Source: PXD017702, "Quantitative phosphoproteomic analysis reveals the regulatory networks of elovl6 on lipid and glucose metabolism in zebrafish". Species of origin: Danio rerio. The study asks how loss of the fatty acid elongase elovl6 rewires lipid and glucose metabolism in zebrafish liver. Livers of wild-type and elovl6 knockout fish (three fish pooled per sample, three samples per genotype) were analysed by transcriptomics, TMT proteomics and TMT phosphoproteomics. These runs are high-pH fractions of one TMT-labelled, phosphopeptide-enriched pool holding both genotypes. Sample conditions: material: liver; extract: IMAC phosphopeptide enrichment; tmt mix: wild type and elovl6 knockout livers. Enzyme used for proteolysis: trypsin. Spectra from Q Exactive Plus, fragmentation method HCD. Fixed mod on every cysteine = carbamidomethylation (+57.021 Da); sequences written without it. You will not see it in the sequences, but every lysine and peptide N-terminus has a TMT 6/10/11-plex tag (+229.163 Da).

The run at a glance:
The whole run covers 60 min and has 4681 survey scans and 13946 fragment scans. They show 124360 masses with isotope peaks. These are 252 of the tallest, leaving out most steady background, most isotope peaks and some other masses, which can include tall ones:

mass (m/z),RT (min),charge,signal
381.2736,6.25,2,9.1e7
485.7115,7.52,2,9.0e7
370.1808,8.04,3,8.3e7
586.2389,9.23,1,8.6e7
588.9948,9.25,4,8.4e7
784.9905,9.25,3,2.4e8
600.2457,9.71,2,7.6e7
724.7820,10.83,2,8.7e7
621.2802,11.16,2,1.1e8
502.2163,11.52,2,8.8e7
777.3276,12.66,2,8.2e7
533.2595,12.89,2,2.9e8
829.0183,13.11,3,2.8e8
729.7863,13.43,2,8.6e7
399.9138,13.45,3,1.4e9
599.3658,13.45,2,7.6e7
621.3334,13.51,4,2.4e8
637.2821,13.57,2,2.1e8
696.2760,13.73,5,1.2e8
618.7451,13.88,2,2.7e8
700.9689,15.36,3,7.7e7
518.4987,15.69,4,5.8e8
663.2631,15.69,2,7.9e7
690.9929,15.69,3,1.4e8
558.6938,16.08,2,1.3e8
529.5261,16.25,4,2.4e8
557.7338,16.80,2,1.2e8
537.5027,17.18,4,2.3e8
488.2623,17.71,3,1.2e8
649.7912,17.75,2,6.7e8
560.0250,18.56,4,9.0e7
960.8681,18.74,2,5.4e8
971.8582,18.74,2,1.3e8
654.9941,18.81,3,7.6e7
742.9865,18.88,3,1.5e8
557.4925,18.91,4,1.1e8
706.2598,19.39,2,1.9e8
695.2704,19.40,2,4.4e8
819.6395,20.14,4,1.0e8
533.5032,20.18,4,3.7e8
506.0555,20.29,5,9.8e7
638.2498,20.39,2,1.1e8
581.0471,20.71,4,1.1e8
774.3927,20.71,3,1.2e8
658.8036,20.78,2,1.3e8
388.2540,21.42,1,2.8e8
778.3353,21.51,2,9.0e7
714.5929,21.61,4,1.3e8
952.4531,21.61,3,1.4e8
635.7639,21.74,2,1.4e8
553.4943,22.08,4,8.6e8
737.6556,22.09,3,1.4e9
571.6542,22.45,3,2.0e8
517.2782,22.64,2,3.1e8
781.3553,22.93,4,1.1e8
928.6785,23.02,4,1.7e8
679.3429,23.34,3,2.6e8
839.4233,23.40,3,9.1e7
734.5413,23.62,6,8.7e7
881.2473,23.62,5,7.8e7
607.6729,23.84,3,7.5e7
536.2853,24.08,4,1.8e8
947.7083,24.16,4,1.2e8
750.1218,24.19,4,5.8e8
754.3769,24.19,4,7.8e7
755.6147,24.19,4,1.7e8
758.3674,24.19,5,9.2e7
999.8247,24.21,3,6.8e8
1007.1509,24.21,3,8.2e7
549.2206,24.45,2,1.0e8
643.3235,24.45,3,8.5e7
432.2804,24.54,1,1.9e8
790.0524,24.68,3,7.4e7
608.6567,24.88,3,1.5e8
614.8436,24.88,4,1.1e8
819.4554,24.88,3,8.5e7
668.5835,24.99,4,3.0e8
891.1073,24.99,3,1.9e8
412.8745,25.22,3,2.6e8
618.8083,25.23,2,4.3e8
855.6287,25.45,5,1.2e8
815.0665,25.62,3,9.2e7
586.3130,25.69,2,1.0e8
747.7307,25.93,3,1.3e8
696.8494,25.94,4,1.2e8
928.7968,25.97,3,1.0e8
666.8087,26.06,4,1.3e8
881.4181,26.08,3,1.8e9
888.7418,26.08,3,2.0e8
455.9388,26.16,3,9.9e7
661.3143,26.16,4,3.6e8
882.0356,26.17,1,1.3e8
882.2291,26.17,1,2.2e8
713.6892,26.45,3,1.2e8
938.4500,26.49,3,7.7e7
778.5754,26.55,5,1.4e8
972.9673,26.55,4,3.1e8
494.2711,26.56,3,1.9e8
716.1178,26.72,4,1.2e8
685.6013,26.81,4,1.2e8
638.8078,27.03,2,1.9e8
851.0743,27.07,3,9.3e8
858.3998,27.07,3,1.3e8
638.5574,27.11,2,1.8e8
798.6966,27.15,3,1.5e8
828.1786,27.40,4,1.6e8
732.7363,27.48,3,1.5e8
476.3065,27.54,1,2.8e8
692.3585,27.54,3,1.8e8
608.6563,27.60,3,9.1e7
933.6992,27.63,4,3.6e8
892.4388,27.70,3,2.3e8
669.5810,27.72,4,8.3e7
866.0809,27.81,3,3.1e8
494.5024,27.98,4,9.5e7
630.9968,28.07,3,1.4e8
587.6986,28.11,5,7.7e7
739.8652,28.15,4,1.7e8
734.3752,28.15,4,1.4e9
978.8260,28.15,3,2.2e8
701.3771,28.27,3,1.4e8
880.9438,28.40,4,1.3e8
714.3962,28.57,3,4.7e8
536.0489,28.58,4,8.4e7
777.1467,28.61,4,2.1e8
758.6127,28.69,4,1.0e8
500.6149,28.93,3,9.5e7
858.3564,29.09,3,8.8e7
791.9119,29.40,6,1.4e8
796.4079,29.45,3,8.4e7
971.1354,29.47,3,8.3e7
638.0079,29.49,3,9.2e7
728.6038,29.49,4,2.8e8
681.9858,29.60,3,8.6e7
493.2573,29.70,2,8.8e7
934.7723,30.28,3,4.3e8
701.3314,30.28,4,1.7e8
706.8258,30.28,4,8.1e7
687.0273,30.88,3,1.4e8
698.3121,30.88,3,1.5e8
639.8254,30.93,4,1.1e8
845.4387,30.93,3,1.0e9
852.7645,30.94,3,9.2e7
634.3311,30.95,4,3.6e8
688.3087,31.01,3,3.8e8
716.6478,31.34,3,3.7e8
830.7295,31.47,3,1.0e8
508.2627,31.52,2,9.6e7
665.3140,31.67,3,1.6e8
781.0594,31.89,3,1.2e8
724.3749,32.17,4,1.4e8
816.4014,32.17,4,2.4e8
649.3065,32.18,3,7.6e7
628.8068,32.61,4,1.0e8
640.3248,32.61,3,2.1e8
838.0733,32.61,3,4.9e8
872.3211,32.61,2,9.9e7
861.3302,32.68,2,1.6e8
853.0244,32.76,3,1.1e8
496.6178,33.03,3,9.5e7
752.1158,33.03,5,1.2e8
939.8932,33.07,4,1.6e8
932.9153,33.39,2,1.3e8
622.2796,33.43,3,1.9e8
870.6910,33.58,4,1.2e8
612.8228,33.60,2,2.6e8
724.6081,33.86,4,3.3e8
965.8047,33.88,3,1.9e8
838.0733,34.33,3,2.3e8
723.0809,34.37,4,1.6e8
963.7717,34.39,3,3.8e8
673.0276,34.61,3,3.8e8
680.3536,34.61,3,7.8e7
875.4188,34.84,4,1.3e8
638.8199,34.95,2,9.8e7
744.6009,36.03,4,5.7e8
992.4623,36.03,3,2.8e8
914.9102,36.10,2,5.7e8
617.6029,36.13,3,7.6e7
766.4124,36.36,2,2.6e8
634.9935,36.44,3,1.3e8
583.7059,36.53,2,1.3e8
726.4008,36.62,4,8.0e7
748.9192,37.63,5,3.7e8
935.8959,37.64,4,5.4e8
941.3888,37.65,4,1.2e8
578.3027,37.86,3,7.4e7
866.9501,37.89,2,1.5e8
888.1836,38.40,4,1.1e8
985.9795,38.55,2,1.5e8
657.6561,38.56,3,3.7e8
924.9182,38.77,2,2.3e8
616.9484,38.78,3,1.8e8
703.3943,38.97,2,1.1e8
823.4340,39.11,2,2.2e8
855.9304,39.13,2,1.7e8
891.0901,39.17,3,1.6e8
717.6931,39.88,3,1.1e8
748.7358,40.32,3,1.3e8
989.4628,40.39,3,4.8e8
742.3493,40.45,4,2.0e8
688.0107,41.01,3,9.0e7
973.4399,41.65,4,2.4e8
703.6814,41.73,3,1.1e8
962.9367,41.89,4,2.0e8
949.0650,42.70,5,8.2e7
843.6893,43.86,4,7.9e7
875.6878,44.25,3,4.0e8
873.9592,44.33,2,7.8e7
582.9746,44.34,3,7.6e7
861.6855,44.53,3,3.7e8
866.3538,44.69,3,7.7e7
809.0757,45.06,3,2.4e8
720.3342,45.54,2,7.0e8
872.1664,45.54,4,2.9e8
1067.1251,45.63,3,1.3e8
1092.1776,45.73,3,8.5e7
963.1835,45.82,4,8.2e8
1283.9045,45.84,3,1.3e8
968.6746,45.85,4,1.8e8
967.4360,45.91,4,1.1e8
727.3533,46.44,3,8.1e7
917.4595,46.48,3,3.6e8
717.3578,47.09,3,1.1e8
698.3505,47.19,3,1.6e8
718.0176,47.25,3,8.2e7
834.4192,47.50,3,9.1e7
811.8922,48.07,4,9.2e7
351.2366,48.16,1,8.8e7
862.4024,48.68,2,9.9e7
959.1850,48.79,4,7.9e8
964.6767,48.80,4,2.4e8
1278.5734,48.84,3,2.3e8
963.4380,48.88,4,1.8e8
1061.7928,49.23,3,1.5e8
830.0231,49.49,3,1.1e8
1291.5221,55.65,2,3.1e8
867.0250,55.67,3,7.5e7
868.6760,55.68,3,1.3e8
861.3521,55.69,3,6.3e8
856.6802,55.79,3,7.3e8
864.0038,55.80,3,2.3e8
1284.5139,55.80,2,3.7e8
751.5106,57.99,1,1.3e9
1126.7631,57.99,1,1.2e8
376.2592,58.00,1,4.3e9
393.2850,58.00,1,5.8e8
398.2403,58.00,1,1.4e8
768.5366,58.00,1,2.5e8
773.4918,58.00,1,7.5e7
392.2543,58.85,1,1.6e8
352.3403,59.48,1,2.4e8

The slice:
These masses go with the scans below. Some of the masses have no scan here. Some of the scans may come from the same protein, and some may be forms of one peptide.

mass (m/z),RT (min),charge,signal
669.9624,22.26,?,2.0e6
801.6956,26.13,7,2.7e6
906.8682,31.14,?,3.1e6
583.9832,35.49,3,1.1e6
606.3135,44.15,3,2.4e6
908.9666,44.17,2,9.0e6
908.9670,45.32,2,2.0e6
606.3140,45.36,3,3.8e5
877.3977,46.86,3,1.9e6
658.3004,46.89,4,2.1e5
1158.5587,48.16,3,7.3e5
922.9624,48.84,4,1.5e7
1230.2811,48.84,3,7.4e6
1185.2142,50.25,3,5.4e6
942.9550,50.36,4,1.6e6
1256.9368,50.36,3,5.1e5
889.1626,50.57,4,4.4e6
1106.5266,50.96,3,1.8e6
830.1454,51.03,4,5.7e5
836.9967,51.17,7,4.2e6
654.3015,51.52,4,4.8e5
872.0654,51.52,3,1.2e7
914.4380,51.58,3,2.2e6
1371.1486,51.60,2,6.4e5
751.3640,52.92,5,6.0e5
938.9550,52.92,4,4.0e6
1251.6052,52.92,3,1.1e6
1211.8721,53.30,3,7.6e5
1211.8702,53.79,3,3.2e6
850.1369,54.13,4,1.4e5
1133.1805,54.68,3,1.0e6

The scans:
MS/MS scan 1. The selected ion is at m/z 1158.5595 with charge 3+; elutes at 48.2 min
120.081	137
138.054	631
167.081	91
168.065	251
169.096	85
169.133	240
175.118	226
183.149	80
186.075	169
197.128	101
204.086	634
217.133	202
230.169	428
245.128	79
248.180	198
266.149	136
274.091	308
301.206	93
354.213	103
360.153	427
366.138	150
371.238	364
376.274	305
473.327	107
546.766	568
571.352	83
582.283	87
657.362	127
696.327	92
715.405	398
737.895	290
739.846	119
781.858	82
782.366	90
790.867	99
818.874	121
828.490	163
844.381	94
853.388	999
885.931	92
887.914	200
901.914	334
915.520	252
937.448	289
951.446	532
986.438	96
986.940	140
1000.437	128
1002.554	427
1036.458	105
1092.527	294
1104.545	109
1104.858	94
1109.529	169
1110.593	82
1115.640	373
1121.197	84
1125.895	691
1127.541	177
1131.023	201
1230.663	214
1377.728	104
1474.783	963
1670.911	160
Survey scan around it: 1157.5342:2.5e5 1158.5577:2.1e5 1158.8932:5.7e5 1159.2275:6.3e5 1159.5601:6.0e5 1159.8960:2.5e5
Sequence: RGSSVTCDAGGGGSTGS[Phospho]PVPFDLSSIGSSLPVR (50%); or RGSSVTCDAGGGGSTGS[Phospho]PVPFDLSSLGSSLPVR (50%)
The I/L forms fit the peaks equally well.
Fragment matches under the best match: 175.118 y1 | 371.238 y3 | 571.352 y5 | 715.405 y7 | 828.490 y8 | 915.520 y9 | 1002.554 y10 | 1115.640 y11 | 1230.663 y12 | 1377.728 y13 | 1474.783 y14 | 737.895 y14^2 | 1670.911 y16 | 1127.541 y23^2 | 1092.527 b8 | 546.766 b8^2 | 582.283 b9^2 | 696.327 b13^2 | 739.846 b14^2 | 818.874 b16^2 | 1000.437 b19^2 | 354.213 y3-NH3 | 781.858 b15-NH3^2 | 853.388 b17-H3PO4^2 | 901.914 b18-H3PO4^2 | 951.446 b19-H3PO4^2 | 1131.023 b22-H3PO4^2 | 1125.895 precursor-H3PO4^3 | 169.133 PV-CO internal | 197.128 PV internal | 217.133 PF-CO internal | 245.128 PF internal | 360.153 PFD internal | 120.081 immonium F | 230.169 intact tag | 782.366 b15-NH3^2 M+1

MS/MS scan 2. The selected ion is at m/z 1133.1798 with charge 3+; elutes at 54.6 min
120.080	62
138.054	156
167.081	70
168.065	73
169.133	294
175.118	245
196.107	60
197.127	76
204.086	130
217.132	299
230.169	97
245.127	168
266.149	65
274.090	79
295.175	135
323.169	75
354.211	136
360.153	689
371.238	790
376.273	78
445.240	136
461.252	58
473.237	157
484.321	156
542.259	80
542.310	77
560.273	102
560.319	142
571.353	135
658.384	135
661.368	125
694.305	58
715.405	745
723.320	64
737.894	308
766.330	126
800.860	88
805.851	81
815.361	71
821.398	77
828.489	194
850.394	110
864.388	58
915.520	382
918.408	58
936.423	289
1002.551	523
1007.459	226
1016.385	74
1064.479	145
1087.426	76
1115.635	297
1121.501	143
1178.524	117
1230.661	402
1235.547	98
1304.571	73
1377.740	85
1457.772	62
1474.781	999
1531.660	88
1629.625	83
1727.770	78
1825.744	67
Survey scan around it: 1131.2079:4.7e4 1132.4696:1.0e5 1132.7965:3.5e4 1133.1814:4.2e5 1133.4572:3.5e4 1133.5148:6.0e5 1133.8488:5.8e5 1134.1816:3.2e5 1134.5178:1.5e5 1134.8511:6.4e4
Sequence: GSSVTCDAGGGGS[Phospho]TGS[Phospho]PVPFDLSSIGSSLPVR (70%); or GSSVTCDAGGGGST[Phospho]GS[Phospho]PVPFDLSSIGSSLPVR (15%); or GSSVTCDAGGGGS[Phospho]T[Phospho]GSPVPFDLSSIGSSLPVR (5%); or GSSVTCDAGGGGS[Phospho]T[Phospho]GSPVPFDLSSLGSSLPVR (5%)
Fragment matches under the best match: 175.118 y1 | 371.238 y3 | 484.321 y4 | 571.353 y5 | 658.384 y6 | 715.405 y7 | 828.489 y8 | 915.520 y9 | 1002.551 y10 | 1115.635 y11 | 1230.661 y12 | 1377.740 y13 | 1474.781 y14 | 737.894 y14^2 | 461.252 b3 | 560.319 b4 | 661.368 b5 | 821.398 b6 | 936.423 b7 | 1007.459 b8 | 1064.479 b9 | 1121.501 b10 | 1178.524 b11 | 1235.547 b12 | 354.211 y3-NH3 | 542.310 b4-H2O | 918.408 b7-H2O | 1304.571 b13-H3PO4 | 1629.625 b16-H3PO4 | 1825.744 b18-H3PO4 | 169.133 PV-CO internal | 197.127 PV internal | 217.132 PF-CO internal | 245.127 PF internal | 360.153 PFD internal | 473.237 PFDL internal | 120.080 immonium F | 230.169 intact tag

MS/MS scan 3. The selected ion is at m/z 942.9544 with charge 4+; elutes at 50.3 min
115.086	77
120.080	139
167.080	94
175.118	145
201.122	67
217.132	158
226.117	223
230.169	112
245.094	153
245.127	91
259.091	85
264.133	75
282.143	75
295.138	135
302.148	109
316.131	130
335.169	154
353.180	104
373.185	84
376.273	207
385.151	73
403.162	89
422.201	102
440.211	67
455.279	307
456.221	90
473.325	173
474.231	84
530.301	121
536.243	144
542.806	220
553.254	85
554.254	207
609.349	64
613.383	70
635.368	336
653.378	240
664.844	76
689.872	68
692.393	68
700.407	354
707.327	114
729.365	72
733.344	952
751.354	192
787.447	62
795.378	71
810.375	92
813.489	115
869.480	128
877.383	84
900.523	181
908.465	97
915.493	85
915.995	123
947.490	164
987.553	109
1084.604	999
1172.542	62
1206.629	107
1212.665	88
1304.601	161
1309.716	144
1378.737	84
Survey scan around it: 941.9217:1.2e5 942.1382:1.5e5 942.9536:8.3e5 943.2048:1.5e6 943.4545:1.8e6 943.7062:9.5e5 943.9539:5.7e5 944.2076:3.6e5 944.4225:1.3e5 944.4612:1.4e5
Sequence: GVS[Phospho]PTPPSASNPFGATPM[Oxidation]ASIS[Phospho]PQPSSLGLNQLR (90%)
Fragment matches: 175.118 y1 | 530.301 y4 | 700.407 y6 | 813.489 y7 | 900.523 y8 | 987.553 y9 | 1084.604 y10 | 542.806 y10^2 | 1212.665 y11 | 1309.716 y12 | 553.254 b3 | 751.354 b5 | 1304.601 b11 | 1378.737 y13-H3PO4 | 689.872 y13-H3PO4^2 | 947.490 y18-H3PO4^2 | 455.279 b3-H3PO4 | 653.378 b5-H3PO4 | 733.344 b5-H2O | 1172.542 b10-H2O | 1206.629 b11-H3PO4 | 201.122 SI internal | 217.132 PF-CO internal | 226.117 PQ internal | 245.094 PM[Oxidation] internal | 245.127 PF internal | 264.133 PPS-H2O internal | 282.143 PPS internal | 302.148 PFG internal | 316.131 PM[Oxidation]A internal | 353.180 PPSA internal | 373.185 PFGA internal | 403.162 PM[Oxidation]AS internal | 440.211 PPSAS internal | 474.231 PFGAT internal | 554.254 PPSASN internal | 120.080 immonium F | 230.169 intact tag

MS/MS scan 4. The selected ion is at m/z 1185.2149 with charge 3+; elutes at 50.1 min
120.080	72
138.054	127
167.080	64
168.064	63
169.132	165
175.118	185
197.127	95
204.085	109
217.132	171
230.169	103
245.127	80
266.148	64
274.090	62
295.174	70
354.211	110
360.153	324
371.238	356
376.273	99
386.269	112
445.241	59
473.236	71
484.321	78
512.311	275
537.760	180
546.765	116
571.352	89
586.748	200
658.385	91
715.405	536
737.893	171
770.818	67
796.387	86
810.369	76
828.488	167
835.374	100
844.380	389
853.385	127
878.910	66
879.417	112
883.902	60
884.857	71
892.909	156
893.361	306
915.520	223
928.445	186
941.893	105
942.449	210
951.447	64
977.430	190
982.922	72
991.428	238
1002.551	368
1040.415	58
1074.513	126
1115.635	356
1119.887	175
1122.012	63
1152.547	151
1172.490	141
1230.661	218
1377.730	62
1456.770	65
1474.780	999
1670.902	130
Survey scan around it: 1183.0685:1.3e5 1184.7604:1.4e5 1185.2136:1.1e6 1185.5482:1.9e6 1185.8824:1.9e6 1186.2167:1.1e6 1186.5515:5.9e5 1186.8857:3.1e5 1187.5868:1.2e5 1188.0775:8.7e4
Sequence: RGS[Phospho]SVTCDAGGGGS[Phospho]TGSPVPFDLSSIGSSLPVR (35%); or RGS[Phospho]SVTCDAGGGGSTGS[Phospho]PVPFDLSSIGSSLPVR (25%); or RGS[Phospho]SVTCDAGGGGSTGS[Phospho]PVPFDLSSLGSSLPVR (25%); or RGSS[Phospho]VTCDAGGGGS[Phospho]TGSPVPFDLSSIGSSLPVR (10%)
Fragment matches under the best match: 175.118 y1 | 371.238 y3 | 484.321 y4 | 571.352 y5 | 658.385 y6 | 715.405 y7 | 828.488 y8 | 915.520 y9 | 1002.551 y10 | 1115.635 y11 | 1230.661 y12 | 1377.730 y13 | 1474.780 y14 | 737.893 y14^2 | 1670.902 y16 | 386.269 b1 | 796.387 b5 | 1172.490 b8 | 586.748 b8^2 | 1040.415 b19^2 | 354.211 y3-NH3 | 1456.770 y14-H2O | 512.311 b3-H3PO4 | 879.417 b6-H2O | 1074.513 b8-H3PO4 | 537.760 b8-H3PO4^2 | 770.818 b14-H3PO4^2 | 893.361 b17-H3PO4^2 | 941.893 b18-H3PO4^2 | 991.428 b19-H3PO4^2 | 1152.547 precursor-H3PO4^3 | 169.132 PV-CO internal | 197.127 PV internal | 217.132 PF-CO internal | 245.127 PF internal | 360.153 PFD internal | 473.236 PFDL internal | 120.080 immonium F | 230.169 intact tag

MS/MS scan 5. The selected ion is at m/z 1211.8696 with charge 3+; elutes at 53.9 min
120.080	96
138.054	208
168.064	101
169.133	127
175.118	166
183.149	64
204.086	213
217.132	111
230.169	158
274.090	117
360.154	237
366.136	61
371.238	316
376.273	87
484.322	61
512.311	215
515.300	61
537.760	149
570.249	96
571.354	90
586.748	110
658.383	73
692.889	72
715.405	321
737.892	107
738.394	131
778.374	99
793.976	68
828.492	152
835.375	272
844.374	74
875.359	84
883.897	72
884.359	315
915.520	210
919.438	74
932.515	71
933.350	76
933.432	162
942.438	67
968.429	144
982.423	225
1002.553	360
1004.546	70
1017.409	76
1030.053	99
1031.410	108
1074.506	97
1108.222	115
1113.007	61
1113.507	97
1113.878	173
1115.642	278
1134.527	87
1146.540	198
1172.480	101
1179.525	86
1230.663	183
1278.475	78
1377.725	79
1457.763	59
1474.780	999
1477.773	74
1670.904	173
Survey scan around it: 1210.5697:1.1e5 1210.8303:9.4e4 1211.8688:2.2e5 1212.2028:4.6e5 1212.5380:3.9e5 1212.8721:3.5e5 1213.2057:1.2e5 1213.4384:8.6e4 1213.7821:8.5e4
Sequence: RGS[Phospho]SVTCDAGGGGS[Phospho]TGS[Phospho]PVPFDLSSIGSSLPVR (45%); or RGS[Phospho]SVTCDAGGGGST[Phospho]GS[Phospho]PVPFDLSSIGSSLPVR (25%); or RGSS[Phospho]VTCDAGGGGS[Phospho]TGS[Phospho]PVPFDLSSIGSSLPVR (10%)
The fragments leave the site open.
Fragment matches under the best match: 175.118 y1 | 371.238 y3 | 484.322 y4 | 571.354 y5 | 658.383 y6 | 715.405 y7 | 828.492 y8 | 915.520 y9 | 1002.553 y10 | 1115.642 y11 | 1230.663 y12 | 1377.725 y13 | 1474.780 y14 | 737.892 y14^2 | 1670.904 y16 | 1172.480 b8 | 586.748 b8^2 | 1457.763 y14-NH3 | 512.311 b3-H3PO4 | 778.374 b5-H2O | 1074.506 b8-H3PO4 | 537.760 b8-H3PO4^2 | 933.350 b17-H3PO4^2 | 1031.410 b19-H3PO4^2 | 360.154 PFD internal | 120.080 immonium F | 230.169 intact tag | 738.394 y14^2 M+1

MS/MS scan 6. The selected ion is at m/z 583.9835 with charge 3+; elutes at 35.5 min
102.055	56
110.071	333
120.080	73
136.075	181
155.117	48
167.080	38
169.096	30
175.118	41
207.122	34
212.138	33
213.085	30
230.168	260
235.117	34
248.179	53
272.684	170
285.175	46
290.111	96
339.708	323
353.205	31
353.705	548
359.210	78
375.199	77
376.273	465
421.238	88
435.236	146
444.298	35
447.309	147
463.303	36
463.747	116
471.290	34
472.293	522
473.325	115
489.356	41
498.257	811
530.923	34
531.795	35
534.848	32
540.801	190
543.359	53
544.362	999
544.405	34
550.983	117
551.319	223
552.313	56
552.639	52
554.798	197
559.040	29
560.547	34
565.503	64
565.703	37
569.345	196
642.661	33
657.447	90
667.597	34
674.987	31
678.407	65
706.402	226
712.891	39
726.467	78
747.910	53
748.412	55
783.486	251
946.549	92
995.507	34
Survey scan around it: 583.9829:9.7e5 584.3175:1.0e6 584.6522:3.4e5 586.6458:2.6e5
Sequence: ELPHYGS[Phospho]LPAK (99%)
Fragment matches: 376.273 y1 | 447.309 y2 | 544.362 y3 | 272.684 y3^2 | 657.447 y4 | 359.210 b1 | 472.293 b2 | 569.345 b3 | 706.402 b4 | 353.705 b4^2 | 435.236 b5^2 | 463.747 b6^2 | 726.467 y5-H3PO4 | 783.486 y6-H3PO4 | 946.549 y7-H3PO4 | 995.507 b7-H3PO4 | 498.257 b7-H3PO4^2 | 554.798 b8-H3PO4^2 | 444.298 a2 | 678.407 a4 | 551.319 precursor-H3PO4^3 | 169.096 PA internal | 207.122 PH-CO internal | 235.117 PH internal | 102.055 immonium E | 110.071 immonium H | 136.075 immonium Y | 230.168 intact tag

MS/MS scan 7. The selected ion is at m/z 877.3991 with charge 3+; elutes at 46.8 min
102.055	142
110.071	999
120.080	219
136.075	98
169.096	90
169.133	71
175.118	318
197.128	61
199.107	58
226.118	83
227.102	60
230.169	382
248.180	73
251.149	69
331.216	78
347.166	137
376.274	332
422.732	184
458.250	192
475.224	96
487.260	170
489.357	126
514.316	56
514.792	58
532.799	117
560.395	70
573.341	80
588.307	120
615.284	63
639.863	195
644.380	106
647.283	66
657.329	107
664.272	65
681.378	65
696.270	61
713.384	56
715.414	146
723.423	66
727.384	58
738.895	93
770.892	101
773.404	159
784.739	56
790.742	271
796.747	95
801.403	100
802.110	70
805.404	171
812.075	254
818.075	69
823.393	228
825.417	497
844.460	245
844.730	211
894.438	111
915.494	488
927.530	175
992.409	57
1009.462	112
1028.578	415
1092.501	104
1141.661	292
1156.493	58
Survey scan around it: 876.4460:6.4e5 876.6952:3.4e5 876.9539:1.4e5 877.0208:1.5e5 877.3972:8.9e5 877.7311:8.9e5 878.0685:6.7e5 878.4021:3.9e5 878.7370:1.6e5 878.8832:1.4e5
Sequence: TIEAAEALLHM[Oxidation]DS[Phospho]PAS[Phospho]LQGDR (99%)
Fragment matches: 175.118 y1 | 347.166 y3 | 475.224 y4 | 588.307 y5 | 331.216 b1 | 573.341 b3 | 644.380 b4 | 715.414 b5 | 844.460 b6 | 915.494 b7 | 1028.578 b8 | 1141.661 b9 | 639.863 b10^2 | 713.384 b11^2 | 770.892 b12^2 | 657.329 y6-H3PO4 | 825.417 y8-H3PO4 | 992.409 y9-H3PO4 | 696.270 y12-H3PO4^2 | 805.404 b13-H3PO4^2 | 844.730 precursor-H3PO4^3 | 169.096 PA internal | 251.149 LH internal | 102.055 immonium E | 110.071 immonium H | 230.169 intact tag

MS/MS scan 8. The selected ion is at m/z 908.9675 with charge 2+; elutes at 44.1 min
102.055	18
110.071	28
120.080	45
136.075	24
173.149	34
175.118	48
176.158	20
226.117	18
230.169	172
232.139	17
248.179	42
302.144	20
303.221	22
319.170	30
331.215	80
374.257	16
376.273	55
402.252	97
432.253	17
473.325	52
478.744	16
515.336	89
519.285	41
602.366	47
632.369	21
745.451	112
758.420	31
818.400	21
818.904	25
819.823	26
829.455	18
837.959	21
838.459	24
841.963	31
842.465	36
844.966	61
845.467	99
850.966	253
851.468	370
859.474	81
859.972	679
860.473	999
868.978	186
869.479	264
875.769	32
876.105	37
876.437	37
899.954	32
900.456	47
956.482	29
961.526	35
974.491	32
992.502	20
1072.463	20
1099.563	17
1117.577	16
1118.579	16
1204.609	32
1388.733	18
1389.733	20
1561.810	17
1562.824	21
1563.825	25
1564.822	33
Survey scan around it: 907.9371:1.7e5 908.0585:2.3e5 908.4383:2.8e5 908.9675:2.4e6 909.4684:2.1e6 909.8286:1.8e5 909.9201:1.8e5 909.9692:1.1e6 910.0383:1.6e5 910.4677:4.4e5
Sequence: TALSS[Phospho]STDLLSLSGR (55%); or TALSSS[Phospho]TDLLSLSGR (40%)
The fragments leave the site open.
Fragment matches under the best match: 175.118 y1 | 232.139 y2 | 319.170 y3 | 432.253 y4 | 519.285 y5 | 632.369 y6 | 745.451 y7 | 860.473 y8 | 961.526 y9 | 331.215 b1 | 402.252 b2 | 515.336 b3 | 602.366 b4 | 1072.463 b8 | 302.144 y3-NH3 | 842.465 y8-H2O | 1117.577 y11-H3PO4 | 1204.609 y12-H3PO4 | 1388.733 y14-H3PO4 | 758.420 b6-H3PO4 | 859.474 b7-H3PO4 | 974.491 b8-H3PO4 | 303.221 a1 | 374.257 a2 | 859.972 precursor-H3PO4^2 | 899.954 precursor-H2O^2 | 230.169 intact tag | 900.456 precursor-H2O^2 M+1 | 1118.579 y11-H3PO4 M+1 | 1389.733 y14-H3PO4 M+1

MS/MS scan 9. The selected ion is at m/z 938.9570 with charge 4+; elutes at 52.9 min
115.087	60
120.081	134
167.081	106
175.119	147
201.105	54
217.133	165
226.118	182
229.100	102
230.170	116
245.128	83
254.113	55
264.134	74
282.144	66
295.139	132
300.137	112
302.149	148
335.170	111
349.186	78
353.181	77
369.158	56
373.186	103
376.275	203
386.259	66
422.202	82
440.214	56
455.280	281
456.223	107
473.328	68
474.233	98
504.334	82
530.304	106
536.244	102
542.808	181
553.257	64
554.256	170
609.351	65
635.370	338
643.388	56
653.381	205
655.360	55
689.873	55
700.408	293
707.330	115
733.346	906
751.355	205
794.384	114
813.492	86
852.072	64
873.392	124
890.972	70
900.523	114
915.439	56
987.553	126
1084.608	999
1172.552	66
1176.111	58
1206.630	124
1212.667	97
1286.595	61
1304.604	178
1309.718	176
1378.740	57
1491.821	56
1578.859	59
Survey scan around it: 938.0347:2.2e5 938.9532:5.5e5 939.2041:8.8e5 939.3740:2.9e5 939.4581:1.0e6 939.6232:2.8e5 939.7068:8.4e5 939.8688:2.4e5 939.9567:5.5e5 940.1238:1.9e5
Against scan 3, this peptide measures about 15.99 Da lighter. The peaks in common include that scan's y6, y7, y8, y9, y10, y10^2, y11 and y12.
Sequence: GVS[Phospho]PTPPSASNPFGATPMASIS[Phospho]PQPSSLGLNQLR (99%)
Fragment matches: 175.119 y1 | 530.304 y4 | 643.388 y5 | 700.408 y6 | 813.492 y7 | 900.523 y8 | 987.553 y9 | 1084.608 y10 | 542.808 y10^2 | 1212.667 y11 | 1309.718 y12 | 655.360 y12^2 | 386.259 b2 | 553.257 b3 | 751.355 b5 | 1304.604 b11 | 1378.740 y13-H3PO4 | 689.873 y13-H3PO4^2 | 1491.821 y14-H3PO4 | 1578.859 y15-H3PO4 | 890.972 y17-H3PO4^2 | 1176.111 y23-H3PO4^2 | 455.280 b3-H3PO4 | 653.381 b5-H3PO4 | 733.346 b5-H2O | 1172.552 b10-H2O | 1206.630 b11-H3PO4 | 1286.595 b11-H2O | 201.105 PM-CO internal | 217.133 PF-CO internal | 226.118 PQ internal | 229.100 PM internal | 245.128 PF internal | 264.134 PPS-H2O internal | 282.144 PPS internal | 300.137 PMA internal | 302.149 PFG internal | 353.181 PPSA internal | 373.186 PFGA internal | 440.214 PPSAS internal | 474.233 PFGAT internal | 554.256 PPSASN internal | 120.081 immonium F | 230.170 intact tag

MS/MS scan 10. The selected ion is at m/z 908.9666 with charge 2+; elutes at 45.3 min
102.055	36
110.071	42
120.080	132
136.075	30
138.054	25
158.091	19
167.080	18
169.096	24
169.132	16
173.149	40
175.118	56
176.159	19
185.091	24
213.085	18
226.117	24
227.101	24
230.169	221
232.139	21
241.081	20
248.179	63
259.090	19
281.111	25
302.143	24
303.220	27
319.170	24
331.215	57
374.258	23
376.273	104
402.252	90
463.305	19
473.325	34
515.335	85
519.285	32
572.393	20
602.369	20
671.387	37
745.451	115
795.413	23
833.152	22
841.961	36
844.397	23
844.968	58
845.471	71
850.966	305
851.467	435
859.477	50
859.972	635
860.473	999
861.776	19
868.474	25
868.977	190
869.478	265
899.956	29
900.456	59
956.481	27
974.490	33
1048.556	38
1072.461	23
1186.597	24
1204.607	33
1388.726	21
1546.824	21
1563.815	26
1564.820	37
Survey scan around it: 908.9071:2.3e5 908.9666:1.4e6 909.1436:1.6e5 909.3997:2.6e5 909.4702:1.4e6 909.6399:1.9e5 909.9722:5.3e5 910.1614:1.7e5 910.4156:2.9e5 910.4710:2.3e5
Sequence: TALSS[Phospho]STDLLSLSGR (90%)
Fragment matches: 175.118 y1 | 232.139 y2 | 319.170 y3 | 519.285 y5 | 745.451 y7 | 860.473 y8 | 1048.556 y10 | 331.215 b1 | 402.252 b2 | 515.335 b3 | 602.369 b4 | 1072.461 b8 | 158.091 y1-NH3 | 302.143 y3-NH3 | 1204.607 y12-H3PO4 | 1388.726 y14-H3PO4 | 671.387 b5-H3PO4 | 974.490 b8-H3PO4 | 303.220 a1 | 374.258 a2 | 859.972 precursor-H3PO4^2 | 899.956 precursor-H2O^2 | 230.169 intact tag | 900.456 precursor-H2O^2 M+1

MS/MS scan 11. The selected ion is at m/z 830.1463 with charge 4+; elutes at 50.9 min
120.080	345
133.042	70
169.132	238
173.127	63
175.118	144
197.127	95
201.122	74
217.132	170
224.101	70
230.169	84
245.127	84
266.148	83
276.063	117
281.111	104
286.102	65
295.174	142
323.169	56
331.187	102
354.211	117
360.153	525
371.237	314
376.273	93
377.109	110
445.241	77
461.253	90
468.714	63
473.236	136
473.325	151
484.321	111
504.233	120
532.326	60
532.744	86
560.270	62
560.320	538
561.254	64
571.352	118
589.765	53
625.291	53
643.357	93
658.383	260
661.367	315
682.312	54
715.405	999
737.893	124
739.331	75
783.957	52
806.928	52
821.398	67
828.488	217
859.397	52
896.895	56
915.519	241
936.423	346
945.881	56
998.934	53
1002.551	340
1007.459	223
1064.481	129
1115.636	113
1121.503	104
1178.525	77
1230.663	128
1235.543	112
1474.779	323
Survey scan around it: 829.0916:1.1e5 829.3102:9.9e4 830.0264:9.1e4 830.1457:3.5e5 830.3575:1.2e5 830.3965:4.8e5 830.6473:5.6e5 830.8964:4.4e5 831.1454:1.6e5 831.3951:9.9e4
Sequence: GSSVTCDAGGGGSTGS[Phospho]PVPFDLSSIGSSLPVR (40%); or GSSVTCDAGGGGSTGS[Phospho]PVPFDLSSLGSSLPVR (40%); or GSSVTCDAGGGGS[Phospho]TGSPVPFDLSSIGSSLPVR (10%)
Fragment matches under the best match: 175.118 y1 | 371.237 y3 | 484.321 y4 | 571.352 y5 | 658.383 y6 | 715.405 y7 | 828.488 y8 | 915.519 y9 | 1002.551 y10 | 1115.636 y11 | 1230.663 y12 | 1474.779 y14 | 737.893 y14^2 | 461.253 b3 | 560.320 b4 | 661.367 b5 | 821.398 b6 | 936.423 b7 | 1007.459 b8 | 1064.481 b9 | 1121.503 b10 | 1178.525 b11 | 1235.543 b12 | 354.211 y3-NH3 | 643.357 b5-H2O | 532.326 a4 | 169.132 PV-CO internal | 173.127 VT-CO internal | 197.127 PV internal | 201.122 VT internal | 217.132 PF-CO internal | 245.127 PF internal | 276.063 CD internal | 360.153 PFD internal | 377.109 TCD internal | 473.236 PFDL internal | 560.270 PFDLS internal | 120.080 immonium F | 133.042 immonium C(cam) | 230.169 intact tag

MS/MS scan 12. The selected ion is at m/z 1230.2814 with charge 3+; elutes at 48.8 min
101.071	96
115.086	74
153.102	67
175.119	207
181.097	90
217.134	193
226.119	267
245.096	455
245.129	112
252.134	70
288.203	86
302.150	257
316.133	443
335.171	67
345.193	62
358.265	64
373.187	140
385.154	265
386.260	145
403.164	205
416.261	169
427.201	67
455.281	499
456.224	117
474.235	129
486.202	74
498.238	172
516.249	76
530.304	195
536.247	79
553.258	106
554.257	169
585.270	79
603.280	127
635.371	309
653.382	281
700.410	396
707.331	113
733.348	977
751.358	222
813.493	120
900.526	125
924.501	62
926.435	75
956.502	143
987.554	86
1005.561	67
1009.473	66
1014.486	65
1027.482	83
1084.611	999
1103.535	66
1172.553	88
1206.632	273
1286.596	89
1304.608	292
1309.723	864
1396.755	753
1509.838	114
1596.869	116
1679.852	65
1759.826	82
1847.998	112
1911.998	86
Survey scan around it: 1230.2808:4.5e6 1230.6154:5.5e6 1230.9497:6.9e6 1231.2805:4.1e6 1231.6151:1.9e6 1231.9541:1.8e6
Against scan 3, the neutral mass is about 79.97 Da lighter. Shared peaks include that scan's y1, y4, y6, y7, y8, y9, y10 and y12.
Sequence: GVS[Phospho]PTPPSASNPFGATPM[Oxidation]ASISPQPSSLGLNQLR (99%)
Fragment matches: 175.119 y1 | 288.203 y2 | 416.261 y3 | 530.304 y4 | 700.410 y6 | 813.493 y7 | 900.526 y8 | 987.554 y9 | 1084.611 y10 | 1309.723 y12 | 1396.755 y13 | 1509.838 y14 | 1596.869 y15 | 1911.998 y18 | 956.502 y18^2 | 386.260 b2 | 553.258 b3 | 751.358 b5 | 1103.535 b9 | 1304.608 b11 | 1847.998 y18-CH4SO | 924.501 y18-CH4SO^2 | 455.281 b3-H3PO4 | 653.382 b5-H3PO4 | 733.348 b5-H2O | 1014.486 b8-H2O | 1005.561 b9-H3PO4 | 1172.553 b10-H2O | 1206.632 b11-H3PO4 | 1286.596 b11-H2O | 1679.852 b16-H3PO4 | 1759.826 b16-H2O | 358.265 a2 | 217.134 PF-CO internal | 226.119 PQ internal | 245.096 PM[Oxidation] internal | 245.129 PF internal | 302.150 PFG internal | 316.133 PM[Oxidation]A internal | 373.187 PFGA internal | 403.164 PM[Oxidation]AS internal | 474.235 PFGAT internal | 516.249 PM[Oxidation]ASI internal | 554.257 PPSASN internal | 603.280 PM[Oxidation]ASIS internal | 101.071 immonium Q

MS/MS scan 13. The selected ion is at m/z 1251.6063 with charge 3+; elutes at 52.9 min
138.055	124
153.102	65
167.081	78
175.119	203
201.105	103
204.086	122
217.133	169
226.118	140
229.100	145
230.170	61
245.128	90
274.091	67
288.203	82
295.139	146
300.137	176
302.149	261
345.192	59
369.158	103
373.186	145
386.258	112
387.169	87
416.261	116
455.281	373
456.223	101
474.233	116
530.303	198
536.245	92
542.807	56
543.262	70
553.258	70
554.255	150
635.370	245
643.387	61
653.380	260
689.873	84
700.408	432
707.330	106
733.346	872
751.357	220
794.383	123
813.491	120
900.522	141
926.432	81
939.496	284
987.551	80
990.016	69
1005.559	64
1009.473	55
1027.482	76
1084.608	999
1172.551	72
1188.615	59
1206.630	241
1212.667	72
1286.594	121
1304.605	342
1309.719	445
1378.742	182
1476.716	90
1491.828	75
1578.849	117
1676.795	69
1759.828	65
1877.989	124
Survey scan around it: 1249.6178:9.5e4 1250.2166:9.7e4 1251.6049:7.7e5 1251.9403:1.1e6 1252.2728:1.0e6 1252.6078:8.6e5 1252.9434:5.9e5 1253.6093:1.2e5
Same neutral mass as scan 9, in a different charge state and at about the same time. Recurring here: scan 9's y6, y7, y8, y9, y10, y10^2, y11 and y12.
Sequence: GVS[Phospho]PTPPSASNPFGATPMASIS[Phospho]PQPSSLGLNQLR (99%)
Fragment matches: 175.119 y1 | 288.203 y2 | 416.261 y3 | 530.303 y4 | 643.387 y5 | 700.408 y6 | 813.491 y7 | 900.522 y8 | 987.551 y9 | 1084.608 y10 | 542.807 y10^2 | 1212.667 y11 | 1309.719 y12 | 1476.716 y13 | 386.258 b2 | 553.258 b3 | 751.357 b5 | 1304.605 b11 | 1676.795 b15 | 1378.742 y13-H3PO4 | 689.873 y13-H3PO4^2 | 1491.828 y14-H3PO4 | 1578.849 y15-H3PO4 | 1877.989 y18-H3PO4 | 939.496 y18-H3PO4^2 | 990.016 y19-H3PO4^2 | 455.281 b3-H3PO4 | 653.380 b5-H3PO4 | 733.346 b5-H2O | 1005.559 b9-H3PO4 | 1172.551 b10-H2O | 1206.630 b11-H3PO4 | 1286.594 b11-H2O | 1759.828 b16-H2O | 201.105 PM-CO internal | 217.133 PF-CO internal | 226.118 PQ internal | 229.100 PM internal | 245.128 PF internal | 300.137 PMA internal | 302.149 PFG internal | 373.186 PFGA internal | 387.169 PMAS internal | 474.233 PFGAT internal | 554.255 PPSASN internal | 230.170 intact tag

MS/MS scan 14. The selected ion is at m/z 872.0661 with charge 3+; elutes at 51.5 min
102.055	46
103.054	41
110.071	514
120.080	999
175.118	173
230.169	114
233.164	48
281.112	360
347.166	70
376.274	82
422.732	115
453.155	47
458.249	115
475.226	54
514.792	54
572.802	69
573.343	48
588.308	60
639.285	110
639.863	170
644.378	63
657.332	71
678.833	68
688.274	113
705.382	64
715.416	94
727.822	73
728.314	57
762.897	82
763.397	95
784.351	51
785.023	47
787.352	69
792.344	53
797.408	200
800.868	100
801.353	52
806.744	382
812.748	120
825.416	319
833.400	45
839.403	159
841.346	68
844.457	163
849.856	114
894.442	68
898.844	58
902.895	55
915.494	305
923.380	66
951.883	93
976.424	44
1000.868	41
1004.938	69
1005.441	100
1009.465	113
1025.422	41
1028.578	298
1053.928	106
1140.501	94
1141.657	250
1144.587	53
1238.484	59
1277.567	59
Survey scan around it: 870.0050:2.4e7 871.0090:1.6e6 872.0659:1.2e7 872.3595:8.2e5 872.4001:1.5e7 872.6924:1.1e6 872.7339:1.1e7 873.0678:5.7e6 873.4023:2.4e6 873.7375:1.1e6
Relative to scan 7, this peptide measures about 16.00 Da lighter. Shared peaks include that scan's b7, b8, b9, b10^2, y1, y3, y4 and y5. Moved by the same mass, divided by the ion's charge: scan 7's b11^2 to 705.382, b12^2 to 762.897.
Sequence: TIEAAEALLHMDS[Phospho]PAS[Phospho]LQGDR (99%)
Fragment matches: 175.118 y1 | 347.166 y3 | 475.226 y4 | 588.308 y5 | 573.343 b3 | 644.378 b4 | 715.416 b5 | 844.457 b6 | 915.494 b7 | 1028.578 b8 | 1141.657 b9 | 639.863 b10^2 | 705.382 b11^2 | 762.897 b12^2 | 657.332 y6-H3PO4 | 825.416 y8-H3PO4 | 1238.484 y11-H3PO4 | 688.274 y12-H3PO4^2 | 801.353 y14-H3PO4^2 | 841.346 y14-H2O^2 | 797.408 b13-H3PO4^2 | 1004.938 b16-H2O^2 | 839.403 precursor-H3PO4^3 | 102.055 immonium E | 110.071 immonium H | 230.169 intact tag | 763.397 b12^2 M+1 | 1005.441 b16-H2O^2 M+1

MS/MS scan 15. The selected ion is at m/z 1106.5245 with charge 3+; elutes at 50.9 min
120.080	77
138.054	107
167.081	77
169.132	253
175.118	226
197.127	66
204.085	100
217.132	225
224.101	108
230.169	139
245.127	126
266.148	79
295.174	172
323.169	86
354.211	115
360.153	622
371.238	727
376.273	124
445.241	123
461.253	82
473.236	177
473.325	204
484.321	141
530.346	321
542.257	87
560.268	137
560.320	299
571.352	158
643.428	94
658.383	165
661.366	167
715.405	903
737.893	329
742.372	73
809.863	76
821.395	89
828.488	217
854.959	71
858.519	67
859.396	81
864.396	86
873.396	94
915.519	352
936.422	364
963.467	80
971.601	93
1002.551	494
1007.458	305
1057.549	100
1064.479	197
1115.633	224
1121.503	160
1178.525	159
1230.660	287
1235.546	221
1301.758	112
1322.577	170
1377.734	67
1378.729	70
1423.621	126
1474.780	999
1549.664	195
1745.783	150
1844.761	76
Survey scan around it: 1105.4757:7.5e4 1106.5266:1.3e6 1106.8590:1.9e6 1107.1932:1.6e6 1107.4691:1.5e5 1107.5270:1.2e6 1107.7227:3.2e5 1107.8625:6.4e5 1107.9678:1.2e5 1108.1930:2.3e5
Sequence: GSSVTCDAGGGGSTGS[Phospho]PVPFDLSSIGSSLPVR (50%); or GSSVTCDAGGGGSTGS[Phospho]PVPFDLSSLGSSLPVR (50%)
The I/L forms fit the peaks equally well.
Fragment matches under the best match: 175.118 y1 | 371.238 y3 | 484.321 y4 | 571.352 y5 | 658.383 y6 | 715.405 y7 | 828.488 y8 | 915.519 y9 | 1002.551 y10 | 1115.633 y11 | 1230.660 y12 | 1377.734 y13 | 1474.780 y14 | 737.893 y14^2 | 461.253 b3 | 560.320 b4 | 661.366 b5 | 821.395 b6 | 936.422 b7 | 1007.458 b8 | 1064.479 b9 | 1121.503 b10 | 1178.525 b11 | 1235.546 b12 | 1322.577 b13 | 1423.621 b14 | 354.211 y3-NH3 | 1549.664 b16-H3PO4 | 1745.783 b18-H3PO4 | 169.132 PV-CO internal | 197.127 PV internal | 217.132 PF-CO internal | 245.127 PF internal | 360.153 PFD internal | 473.236 PFDL internal | 560.268 PFDLS internal | 120.080 immonium F | 230.169 intact tag | 1378.729 y13 M+1

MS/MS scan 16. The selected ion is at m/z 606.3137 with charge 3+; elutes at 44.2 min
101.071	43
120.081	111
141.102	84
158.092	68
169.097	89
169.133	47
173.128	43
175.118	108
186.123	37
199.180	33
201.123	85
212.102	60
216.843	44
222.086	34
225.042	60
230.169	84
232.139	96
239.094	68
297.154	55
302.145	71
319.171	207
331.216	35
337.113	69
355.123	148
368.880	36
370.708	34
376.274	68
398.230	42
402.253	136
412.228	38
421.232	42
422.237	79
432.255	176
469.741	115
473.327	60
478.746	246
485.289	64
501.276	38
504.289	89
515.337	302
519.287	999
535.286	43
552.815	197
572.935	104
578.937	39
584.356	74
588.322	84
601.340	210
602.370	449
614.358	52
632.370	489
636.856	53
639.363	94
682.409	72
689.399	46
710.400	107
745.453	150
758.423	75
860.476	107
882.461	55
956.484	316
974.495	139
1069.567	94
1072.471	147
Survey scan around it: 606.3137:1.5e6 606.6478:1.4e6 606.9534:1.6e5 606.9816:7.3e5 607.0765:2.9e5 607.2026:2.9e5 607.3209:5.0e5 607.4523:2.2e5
The same neutral mass as scan 10, in a different charge state. A modification may sit on another residue here, which would move the fragments between the two sites. Shared peaks include scan 10's b4, b8, y1, y2, y3, y5, y7 and y8.
Sequence: TALSSS[Phospho]TDLLSLSGR (85%); or TALSSST[Phospho]DLLSLSGR (10%)
The fragments leave the site open.
Fragment matches under the best match: 175.118 y1 | 232.139 y2 | 319.171 y3 | 432.255 y4 | 519.287 y5 | 632.370 y6 | 745.453 y7 | 860.476 y8 | 331.216 b1 | 402.253 b2 | 515.337 b3 | 602.370 b4 | 689.399 b5 | 1072.471 b8 | 158.092 y1-NH3 | 302.145 y3-NH3 | 501.276 y5-H2O | 614.358 y6-H2O | 584.356 b4-H2O | 758.423 b6-H3PO4 | 974.495 b8-H3PO4 | 173.128 LS-CO internal | 201.123 LS internal | 230.169 intact tag

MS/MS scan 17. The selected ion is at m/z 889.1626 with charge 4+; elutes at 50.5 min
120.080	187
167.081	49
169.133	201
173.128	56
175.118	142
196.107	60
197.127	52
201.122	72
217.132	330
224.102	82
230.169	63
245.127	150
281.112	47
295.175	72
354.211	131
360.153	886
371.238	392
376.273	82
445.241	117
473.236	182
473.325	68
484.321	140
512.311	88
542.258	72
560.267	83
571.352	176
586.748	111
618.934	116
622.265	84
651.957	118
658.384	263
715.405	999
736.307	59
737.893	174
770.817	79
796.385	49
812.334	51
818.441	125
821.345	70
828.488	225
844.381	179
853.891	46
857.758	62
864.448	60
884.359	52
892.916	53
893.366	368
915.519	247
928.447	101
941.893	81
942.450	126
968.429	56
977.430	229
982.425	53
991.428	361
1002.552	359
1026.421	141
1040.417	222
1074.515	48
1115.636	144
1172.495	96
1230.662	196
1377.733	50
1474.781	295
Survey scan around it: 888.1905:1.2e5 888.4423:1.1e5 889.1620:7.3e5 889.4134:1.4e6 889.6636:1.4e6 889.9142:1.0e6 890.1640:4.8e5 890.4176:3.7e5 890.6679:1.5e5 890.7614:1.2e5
Sequence: RGS[Phospho]SVTCDAGGGGS[Phospho]TGSPVPFDLSSIGSSLPVR (40%); or RGSS[Phospho]VTCDAGGGGS[Phospho]TGSPVPFDLSSIGSSLPVR (20%); or RGS[Phospho]SVTCDAGGGGSTGS[Phospho]PVPFDLSSIGSSLPVR (10%); or RGS[Phospho]SVTCDAGGGGSTGS[Phospho]PVPFDLSSLGSSLPVR (10%)
Fragment matches under the best match: 175.118 y1 | 371.238 y3 | 484.321 y4 | 571.352 y5 | 658.384 y6 | 715.405 y7 | 828.488 y8 | 915.519 y9 | 1002.552 y10 | 1115.636 y11 | 1230.662 y12 | 1377.733 y13 | 1474.781 y14 | 737.893 y14^2 | 796.385 b5 | 1172.495 b8 | 586.748 b8^2 | 622.265 b9^2 | 736.307 b13^2 | 1040.417 b19^2 | 354.211 y3-NH3 | 512.311 b3-H3PO4 | 1074.515 b8-H3PO4 | 770.817 b14-H3PO4^2 | 821.345 b15-H3PO4^2 | 893.366 b17-H3PO4^2 | 941.893 b18-H3PO4^2 | 991.428 b19-H3PO4^2 | 169.133 PV-CO internal | 173.128 VT-CO internal | 197.127 PV internal | 201.122 VT internal | 217.132 PF-CO internal | 245.127 PF internal | 360.153 PFD internal | 473.236 PFDL internal | 560.267 PFDLS internal | 120.080 immonium F | 230.169 intact tag

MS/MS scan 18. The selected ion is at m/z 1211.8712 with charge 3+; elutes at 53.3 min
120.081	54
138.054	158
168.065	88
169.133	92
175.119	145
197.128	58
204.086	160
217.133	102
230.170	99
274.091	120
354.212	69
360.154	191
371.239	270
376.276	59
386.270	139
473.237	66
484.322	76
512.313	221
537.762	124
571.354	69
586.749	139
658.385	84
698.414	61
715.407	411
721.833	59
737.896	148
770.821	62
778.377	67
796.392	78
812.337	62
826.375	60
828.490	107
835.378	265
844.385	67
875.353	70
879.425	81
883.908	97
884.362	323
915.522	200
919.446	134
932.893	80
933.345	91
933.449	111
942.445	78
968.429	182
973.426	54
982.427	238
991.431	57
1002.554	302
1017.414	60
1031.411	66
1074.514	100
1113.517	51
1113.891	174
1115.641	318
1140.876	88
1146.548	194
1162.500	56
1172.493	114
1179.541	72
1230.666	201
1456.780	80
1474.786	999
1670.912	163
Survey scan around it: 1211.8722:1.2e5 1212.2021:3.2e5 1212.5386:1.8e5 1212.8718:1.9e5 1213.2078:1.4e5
Sequence: RGS[Phospho]SVTCDAGGGGS[Phospho]TGS[Phospho]PVPFDLSSIGSSLPVR (45%); or RGS[Phospho]SVTCDAGGGGS[Phospho]TGS[Phospho]PVPFDLSSLGSSLPVR (45%)
The I/L forms fit the peaks equally well.
Fragment matches under the best match: 175.119 y1 | 371.239 y3 | 484.322 y4 | 571.354 y5 | 658.385 y6 | 715.407 y7 | 828.490 y8 | 915.522 y9 | 1002.554 y10 | 1115.641 y11 | 1230.666 y12 | 1474.786 y14 | 737.896 y14^2 | 1670.912 y16 | 386.270 b1 | 796.392 b5 | 1172.493 b8 | 586.749 b8^2 | 354.212 y3-NH3 | 1456.780 y14-H2O | 512.313 b3-H3PO4 | 698.414 b5-H3PO4 | 778.377 b5-H2O | 879.425 b6-H2O | 1074.514 b8-H3PO4 | 537.762 b8-H3PO4^2 | 770.821 b14-H3PO4^2 | 1031.411 b19-H3PO4^2 | 169.133 PV-CO internal | 197.128 PV internal | 360.154 PFD internal | 473.237 PFDL internal | 120.081 immonium F | 230.170 intact tag

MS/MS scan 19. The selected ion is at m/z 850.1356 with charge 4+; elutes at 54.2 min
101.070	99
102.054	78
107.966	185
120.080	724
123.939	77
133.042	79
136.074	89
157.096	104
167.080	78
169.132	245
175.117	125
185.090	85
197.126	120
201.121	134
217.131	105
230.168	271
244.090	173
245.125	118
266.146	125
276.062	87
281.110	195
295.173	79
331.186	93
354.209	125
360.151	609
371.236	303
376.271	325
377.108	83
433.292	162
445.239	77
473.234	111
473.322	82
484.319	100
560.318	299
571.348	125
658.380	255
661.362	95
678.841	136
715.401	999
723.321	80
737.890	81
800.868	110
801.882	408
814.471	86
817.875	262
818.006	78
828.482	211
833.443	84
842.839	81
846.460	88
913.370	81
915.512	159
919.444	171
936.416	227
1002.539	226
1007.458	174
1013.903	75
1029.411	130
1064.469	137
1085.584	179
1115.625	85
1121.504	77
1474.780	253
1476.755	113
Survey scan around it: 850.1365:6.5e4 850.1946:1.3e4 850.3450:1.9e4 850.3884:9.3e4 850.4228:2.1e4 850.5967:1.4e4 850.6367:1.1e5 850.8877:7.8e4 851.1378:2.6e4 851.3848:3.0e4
Sequence: GSSVTCDAGGGGS[Phospho]TGS[Phospho]PVPFDLSSIGSSLPVR (40%); or GSSVTCDAGGGGS[Phospho]TGS[Phospho]PVPFDLSSLGSSLPVR (40%); or GSSVTCDAGGGGST[Phospho]GS[Phospho]PVPFDLSSIGSSLPVR (15%)
Fragment matches under the best match: 175.117 y1 | 371.236 y3 | 484.319 y4 | 571.348 y5 | 658.380 y6 | 715.401 y7 | 828.482 y8 | 915.512 y9 | 1002.539 y10 | 1115.625 y11 | 1474.780 y14 | 737.890 y14^2 | 919.444 y17^2 | 560.318 b4 | 661.362 b5 | 936.416 b7 | 1007.458 b8 | 1064.469 b9 | 1121.504 b10 | 354.209 y3-NH3 | 169.132 PV-CO internal | 197.126 PV internal | 201.121 VT internal | 217.131 PF-CO internal | 244.090 DAG internal | 245.125 PF internal | 276.062 CD internal | 360.151 PFD internal | 377.108 TCD internal | 473.234 PFDL internal | 120.080 immonium F | 133.042 immonium C(cam) | 230.168 intact tag

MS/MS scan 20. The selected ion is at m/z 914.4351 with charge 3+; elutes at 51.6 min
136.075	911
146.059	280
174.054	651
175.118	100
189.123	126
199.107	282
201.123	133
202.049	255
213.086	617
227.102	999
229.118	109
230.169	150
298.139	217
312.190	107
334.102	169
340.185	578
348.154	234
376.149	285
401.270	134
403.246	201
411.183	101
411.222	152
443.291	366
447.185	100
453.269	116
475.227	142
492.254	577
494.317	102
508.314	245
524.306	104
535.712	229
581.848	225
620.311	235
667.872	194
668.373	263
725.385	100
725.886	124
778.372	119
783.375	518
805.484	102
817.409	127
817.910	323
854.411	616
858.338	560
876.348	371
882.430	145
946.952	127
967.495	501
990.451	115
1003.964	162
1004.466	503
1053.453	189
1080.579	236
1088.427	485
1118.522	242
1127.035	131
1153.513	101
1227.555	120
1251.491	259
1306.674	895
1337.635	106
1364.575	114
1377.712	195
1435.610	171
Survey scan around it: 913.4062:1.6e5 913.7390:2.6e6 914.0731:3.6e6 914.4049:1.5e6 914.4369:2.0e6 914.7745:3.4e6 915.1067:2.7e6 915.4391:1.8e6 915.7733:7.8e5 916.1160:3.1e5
Sequence: T[Phospho]FCGTPDYIAPEIIAYQPYGR (95%)
Fragment matches: 175.118 y1 | 492.254 y4 | 620.311 y5 | 783.375 y6 | 854.411 y7 | 967.495 y8 | 1080.579 y9 | 1306.674 y11 | 1377.712 y12 | 411.183 b1 | 876.348 b5 | 1088.427 b7 | 1251.491 b8 | 1364.575 b9 | 1435.610 b10 | 475.227 y4-NH3 | 778.372 b5-H3PO4 | 858.338 b5-H2O | 990.451 b7-H3PO4 | 1153.513 b8-H3PO4 | 1337.635 b10-H3PO4 | 199.107 TP internal | 213.086 PD internal | 227.102 PE internal | 298.139 APE internal | 340.185 PEI internal | 376.149 PDY internal | 411.222 IAPE internal | 453.269 PEII internal | 524.306 PEIIA internal | 136.075 immonium Y | 230.169 intact tag

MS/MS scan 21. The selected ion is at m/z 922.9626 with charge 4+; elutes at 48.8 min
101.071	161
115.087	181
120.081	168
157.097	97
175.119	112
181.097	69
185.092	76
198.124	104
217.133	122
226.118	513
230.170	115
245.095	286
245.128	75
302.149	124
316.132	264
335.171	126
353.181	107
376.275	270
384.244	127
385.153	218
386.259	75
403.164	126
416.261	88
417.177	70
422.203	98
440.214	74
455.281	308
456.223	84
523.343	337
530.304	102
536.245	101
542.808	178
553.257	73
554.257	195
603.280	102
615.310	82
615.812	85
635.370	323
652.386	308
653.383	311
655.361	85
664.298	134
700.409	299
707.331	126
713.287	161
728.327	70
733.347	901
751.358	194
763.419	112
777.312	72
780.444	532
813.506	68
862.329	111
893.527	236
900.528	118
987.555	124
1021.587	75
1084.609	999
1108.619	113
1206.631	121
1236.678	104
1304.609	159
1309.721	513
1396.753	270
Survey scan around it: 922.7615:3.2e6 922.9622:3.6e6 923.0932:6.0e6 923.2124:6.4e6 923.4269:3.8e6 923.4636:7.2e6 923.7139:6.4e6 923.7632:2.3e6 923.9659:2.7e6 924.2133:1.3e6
The same neutral mass as scan 12, at another charge and at about the same time. The peaks in common include that scan's y3, y4, y6, y8, y9, y10, y12 and y13.
Sequence: GVS[Phospho]PTPPSASNPFGATPM[Oxidation]ASISPQPSSLGLNQLR (90%)
Fragment matches: 175.119 y1 | 416.261 y3 | 530.304 y4 | 700.409 y6 | 900.528 y8 | 987.555 y9 | 1084.609 y10 | 542.808 y10^2 | 1309.721 y12 | 655.361 y12^2 | 1396.753 y13 | 386.259 b2 | 553.257 b3 | 751.358 b5 | 1304.609 b11 | 455.281 b3-H3PO4 | 653.383 b5-H3PO4 | 733.347 b5-H2O | 1206.631 b11-H3PO4 | 157.097 PS-CO internal | 185.092 PS internal | 198.124 PQ-CO internal | 217.133 PF-CO internal | 226.118 PQ internal | 245.095 PM[Oxidation] internal | 245.128 PF internal | 302.149 PFG internal | 316.132 PM[Oxidation]A internal | 353.181 PPSA internal | 403.164 PM[Oxidation]AS internal | 417.177 ATPM[Oxidation] internal | 440.214 PPSAS internal | 554.257 PPSASN internal | 603.280 PM[Oxidation]ASIS internal | 101.071 immonium Q | 120.081 immonium F | 230.170 intact tag

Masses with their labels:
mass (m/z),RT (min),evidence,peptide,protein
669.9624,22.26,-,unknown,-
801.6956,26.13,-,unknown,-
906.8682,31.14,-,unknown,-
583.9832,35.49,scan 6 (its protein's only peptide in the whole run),ELPHYGS[Phospho]LPAK,stard13a (rests on one peptide)
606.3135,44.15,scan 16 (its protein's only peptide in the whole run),TALSSS[Phospho]TDLLSLSGR (site uncertain),iars1 (rests on one peptide)
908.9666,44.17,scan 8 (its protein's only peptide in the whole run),TALSS[Phospho]STDLLSLSGR (site uncertain),iars1 (rests on one peptide)
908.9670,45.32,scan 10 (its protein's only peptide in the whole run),TALSS[Phospho]STDLLSLSGR,iars1 (rests on one peptide)
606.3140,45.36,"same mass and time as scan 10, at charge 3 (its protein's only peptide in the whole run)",TALSS[Phospho]STDLLSLSGR,iars1 (rests on one peptide)
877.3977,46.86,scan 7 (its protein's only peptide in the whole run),TIEAAEALLHM[Oxidation]DS[Phospho]PAS[Phospho]LQGDR,elf2a (rests on one peptide)
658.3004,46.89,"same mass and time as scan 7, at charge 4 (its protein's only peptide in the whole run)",TIEAAEALLHM[Oxidation]DS[Phospho]PAS[Phospho]LQGDR,elf2a (rests on one peptide)
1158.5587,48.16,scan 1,RGSSVTCDAGGGGSTGS[Phospho]PVPFDLSSIGSSLPVR (I or L uncertain),epn1a
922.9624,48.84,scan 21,GVS[Phospho]PTPPSASNPFGATPM[Oxidation]ASISPQPSSLGLNQLR,epn1a
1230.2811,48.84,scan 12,GVS[Phospho]PTPPSASNPFGATPM[Oxidation]ASISPQPSSLGLNQLR,epn1a
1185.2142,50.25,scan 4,RGS[Phospho]SVTCDAGGGGS[Phospho]TGSPVPFDLSSIGSSLPVR (site uncertain),epn1a
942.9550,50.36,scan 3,GVS[Phospho]PTPPSASNPFGATPM[Oxidation]ASIS[Phospho]PQPSSLGLNQLR,epn1a
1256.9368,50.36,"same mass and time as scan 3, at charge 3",GVS[Phospho]PTPPSASNPFGATPM[Oxidation]ASIS[Phospho]PQPSSLGLNQLR,epn1a
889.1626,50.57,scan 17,RGS[Phospho]SVTCDAGGGGS[Phospho]TGSPVPFDLSSIGSSLPVR (site uncertain),epn1a
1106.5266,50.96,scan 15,GSSVTCDAGGGGSTGS[Phospho]PVPFDLSSIGSSLPVR (I or L uncertain),epn1a
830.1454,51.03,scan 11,GSSVTCDAGGGGSTGS[Phospho]PVPFDLSSIGSSLPVR (site uncertain),epn1a
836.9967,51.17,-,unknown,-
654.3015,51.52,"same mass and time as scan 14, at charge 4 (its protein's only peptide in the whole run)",TIEAAEALLHMDS[Phospho]PAS[Phospho]LQGDR,elf2a (rests on one peptide)
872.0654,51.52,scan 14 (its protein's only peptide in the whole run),TIEAAEALLHMDS[Phospho]PAS[Phospho]LQGDR,elf2a (rests on one peptide)
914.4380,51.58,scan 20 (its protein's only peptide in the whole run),T[Phospho]FCGTPDYIAPEIIAYQPYGR,prkcaa (rests on one peptide)
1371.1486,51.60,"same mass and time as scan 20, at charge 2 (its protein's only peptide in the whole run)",T[Phospho]FCGTPDYIAPEIIAYQPYGR,prkcaa (rests on one peptide)
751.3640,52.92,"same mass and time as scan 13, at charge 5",GVS[Phospho]PTPPSASNPFGATPMASIS[Phospho]PQPSSLGLNQLR,epn1a
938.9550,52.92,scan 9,GVS[Phospho]PTPPSASNPFGATPMASIS[Phospho]PQPSSLGLNQLR,epn1a
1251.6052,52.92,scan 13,GVS[Phospho]PTPPSASNPFGATPMASIS[Phospho]PQPSSLGLNQLR,epn1a
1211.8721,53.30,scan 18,RGS[Phospho]SVTCDAGGGGS[Phospho]TGS[Phospho]PVPFDLSSIGSSLPVR (I or L uncertain),epn1a
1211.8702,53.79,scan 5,RGS[Phospho]SVTCDAGGGGS[Phospho]TGS[Phospho]PVPFDLSSIGSSLPVR (only a guess),"epn1a, if the peptide is right"
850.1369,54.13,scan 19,GSSVTCDAGGGGS[Phospho]TGS[Phospho]PVPFDLSSIGSSLPVR (site uncertain),epn1a
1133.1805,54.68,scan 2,GSSVTCDAGGGGS[Phospho]TGS[Phospho]PVPFDLSSIGSSLPVR (site uncertain),epn1a

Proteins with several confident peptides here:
- Scans 1, 2, 3, 4, 9, 11, 12, 13, 15, 17, 18, 19 and 21: 3 peptides of Epsin-1 isoform X1 (epn1a, A0AC58HG26). These scans cover residues 412-444 and 509-542 of its 646 residues. Scan 5 may belong here too.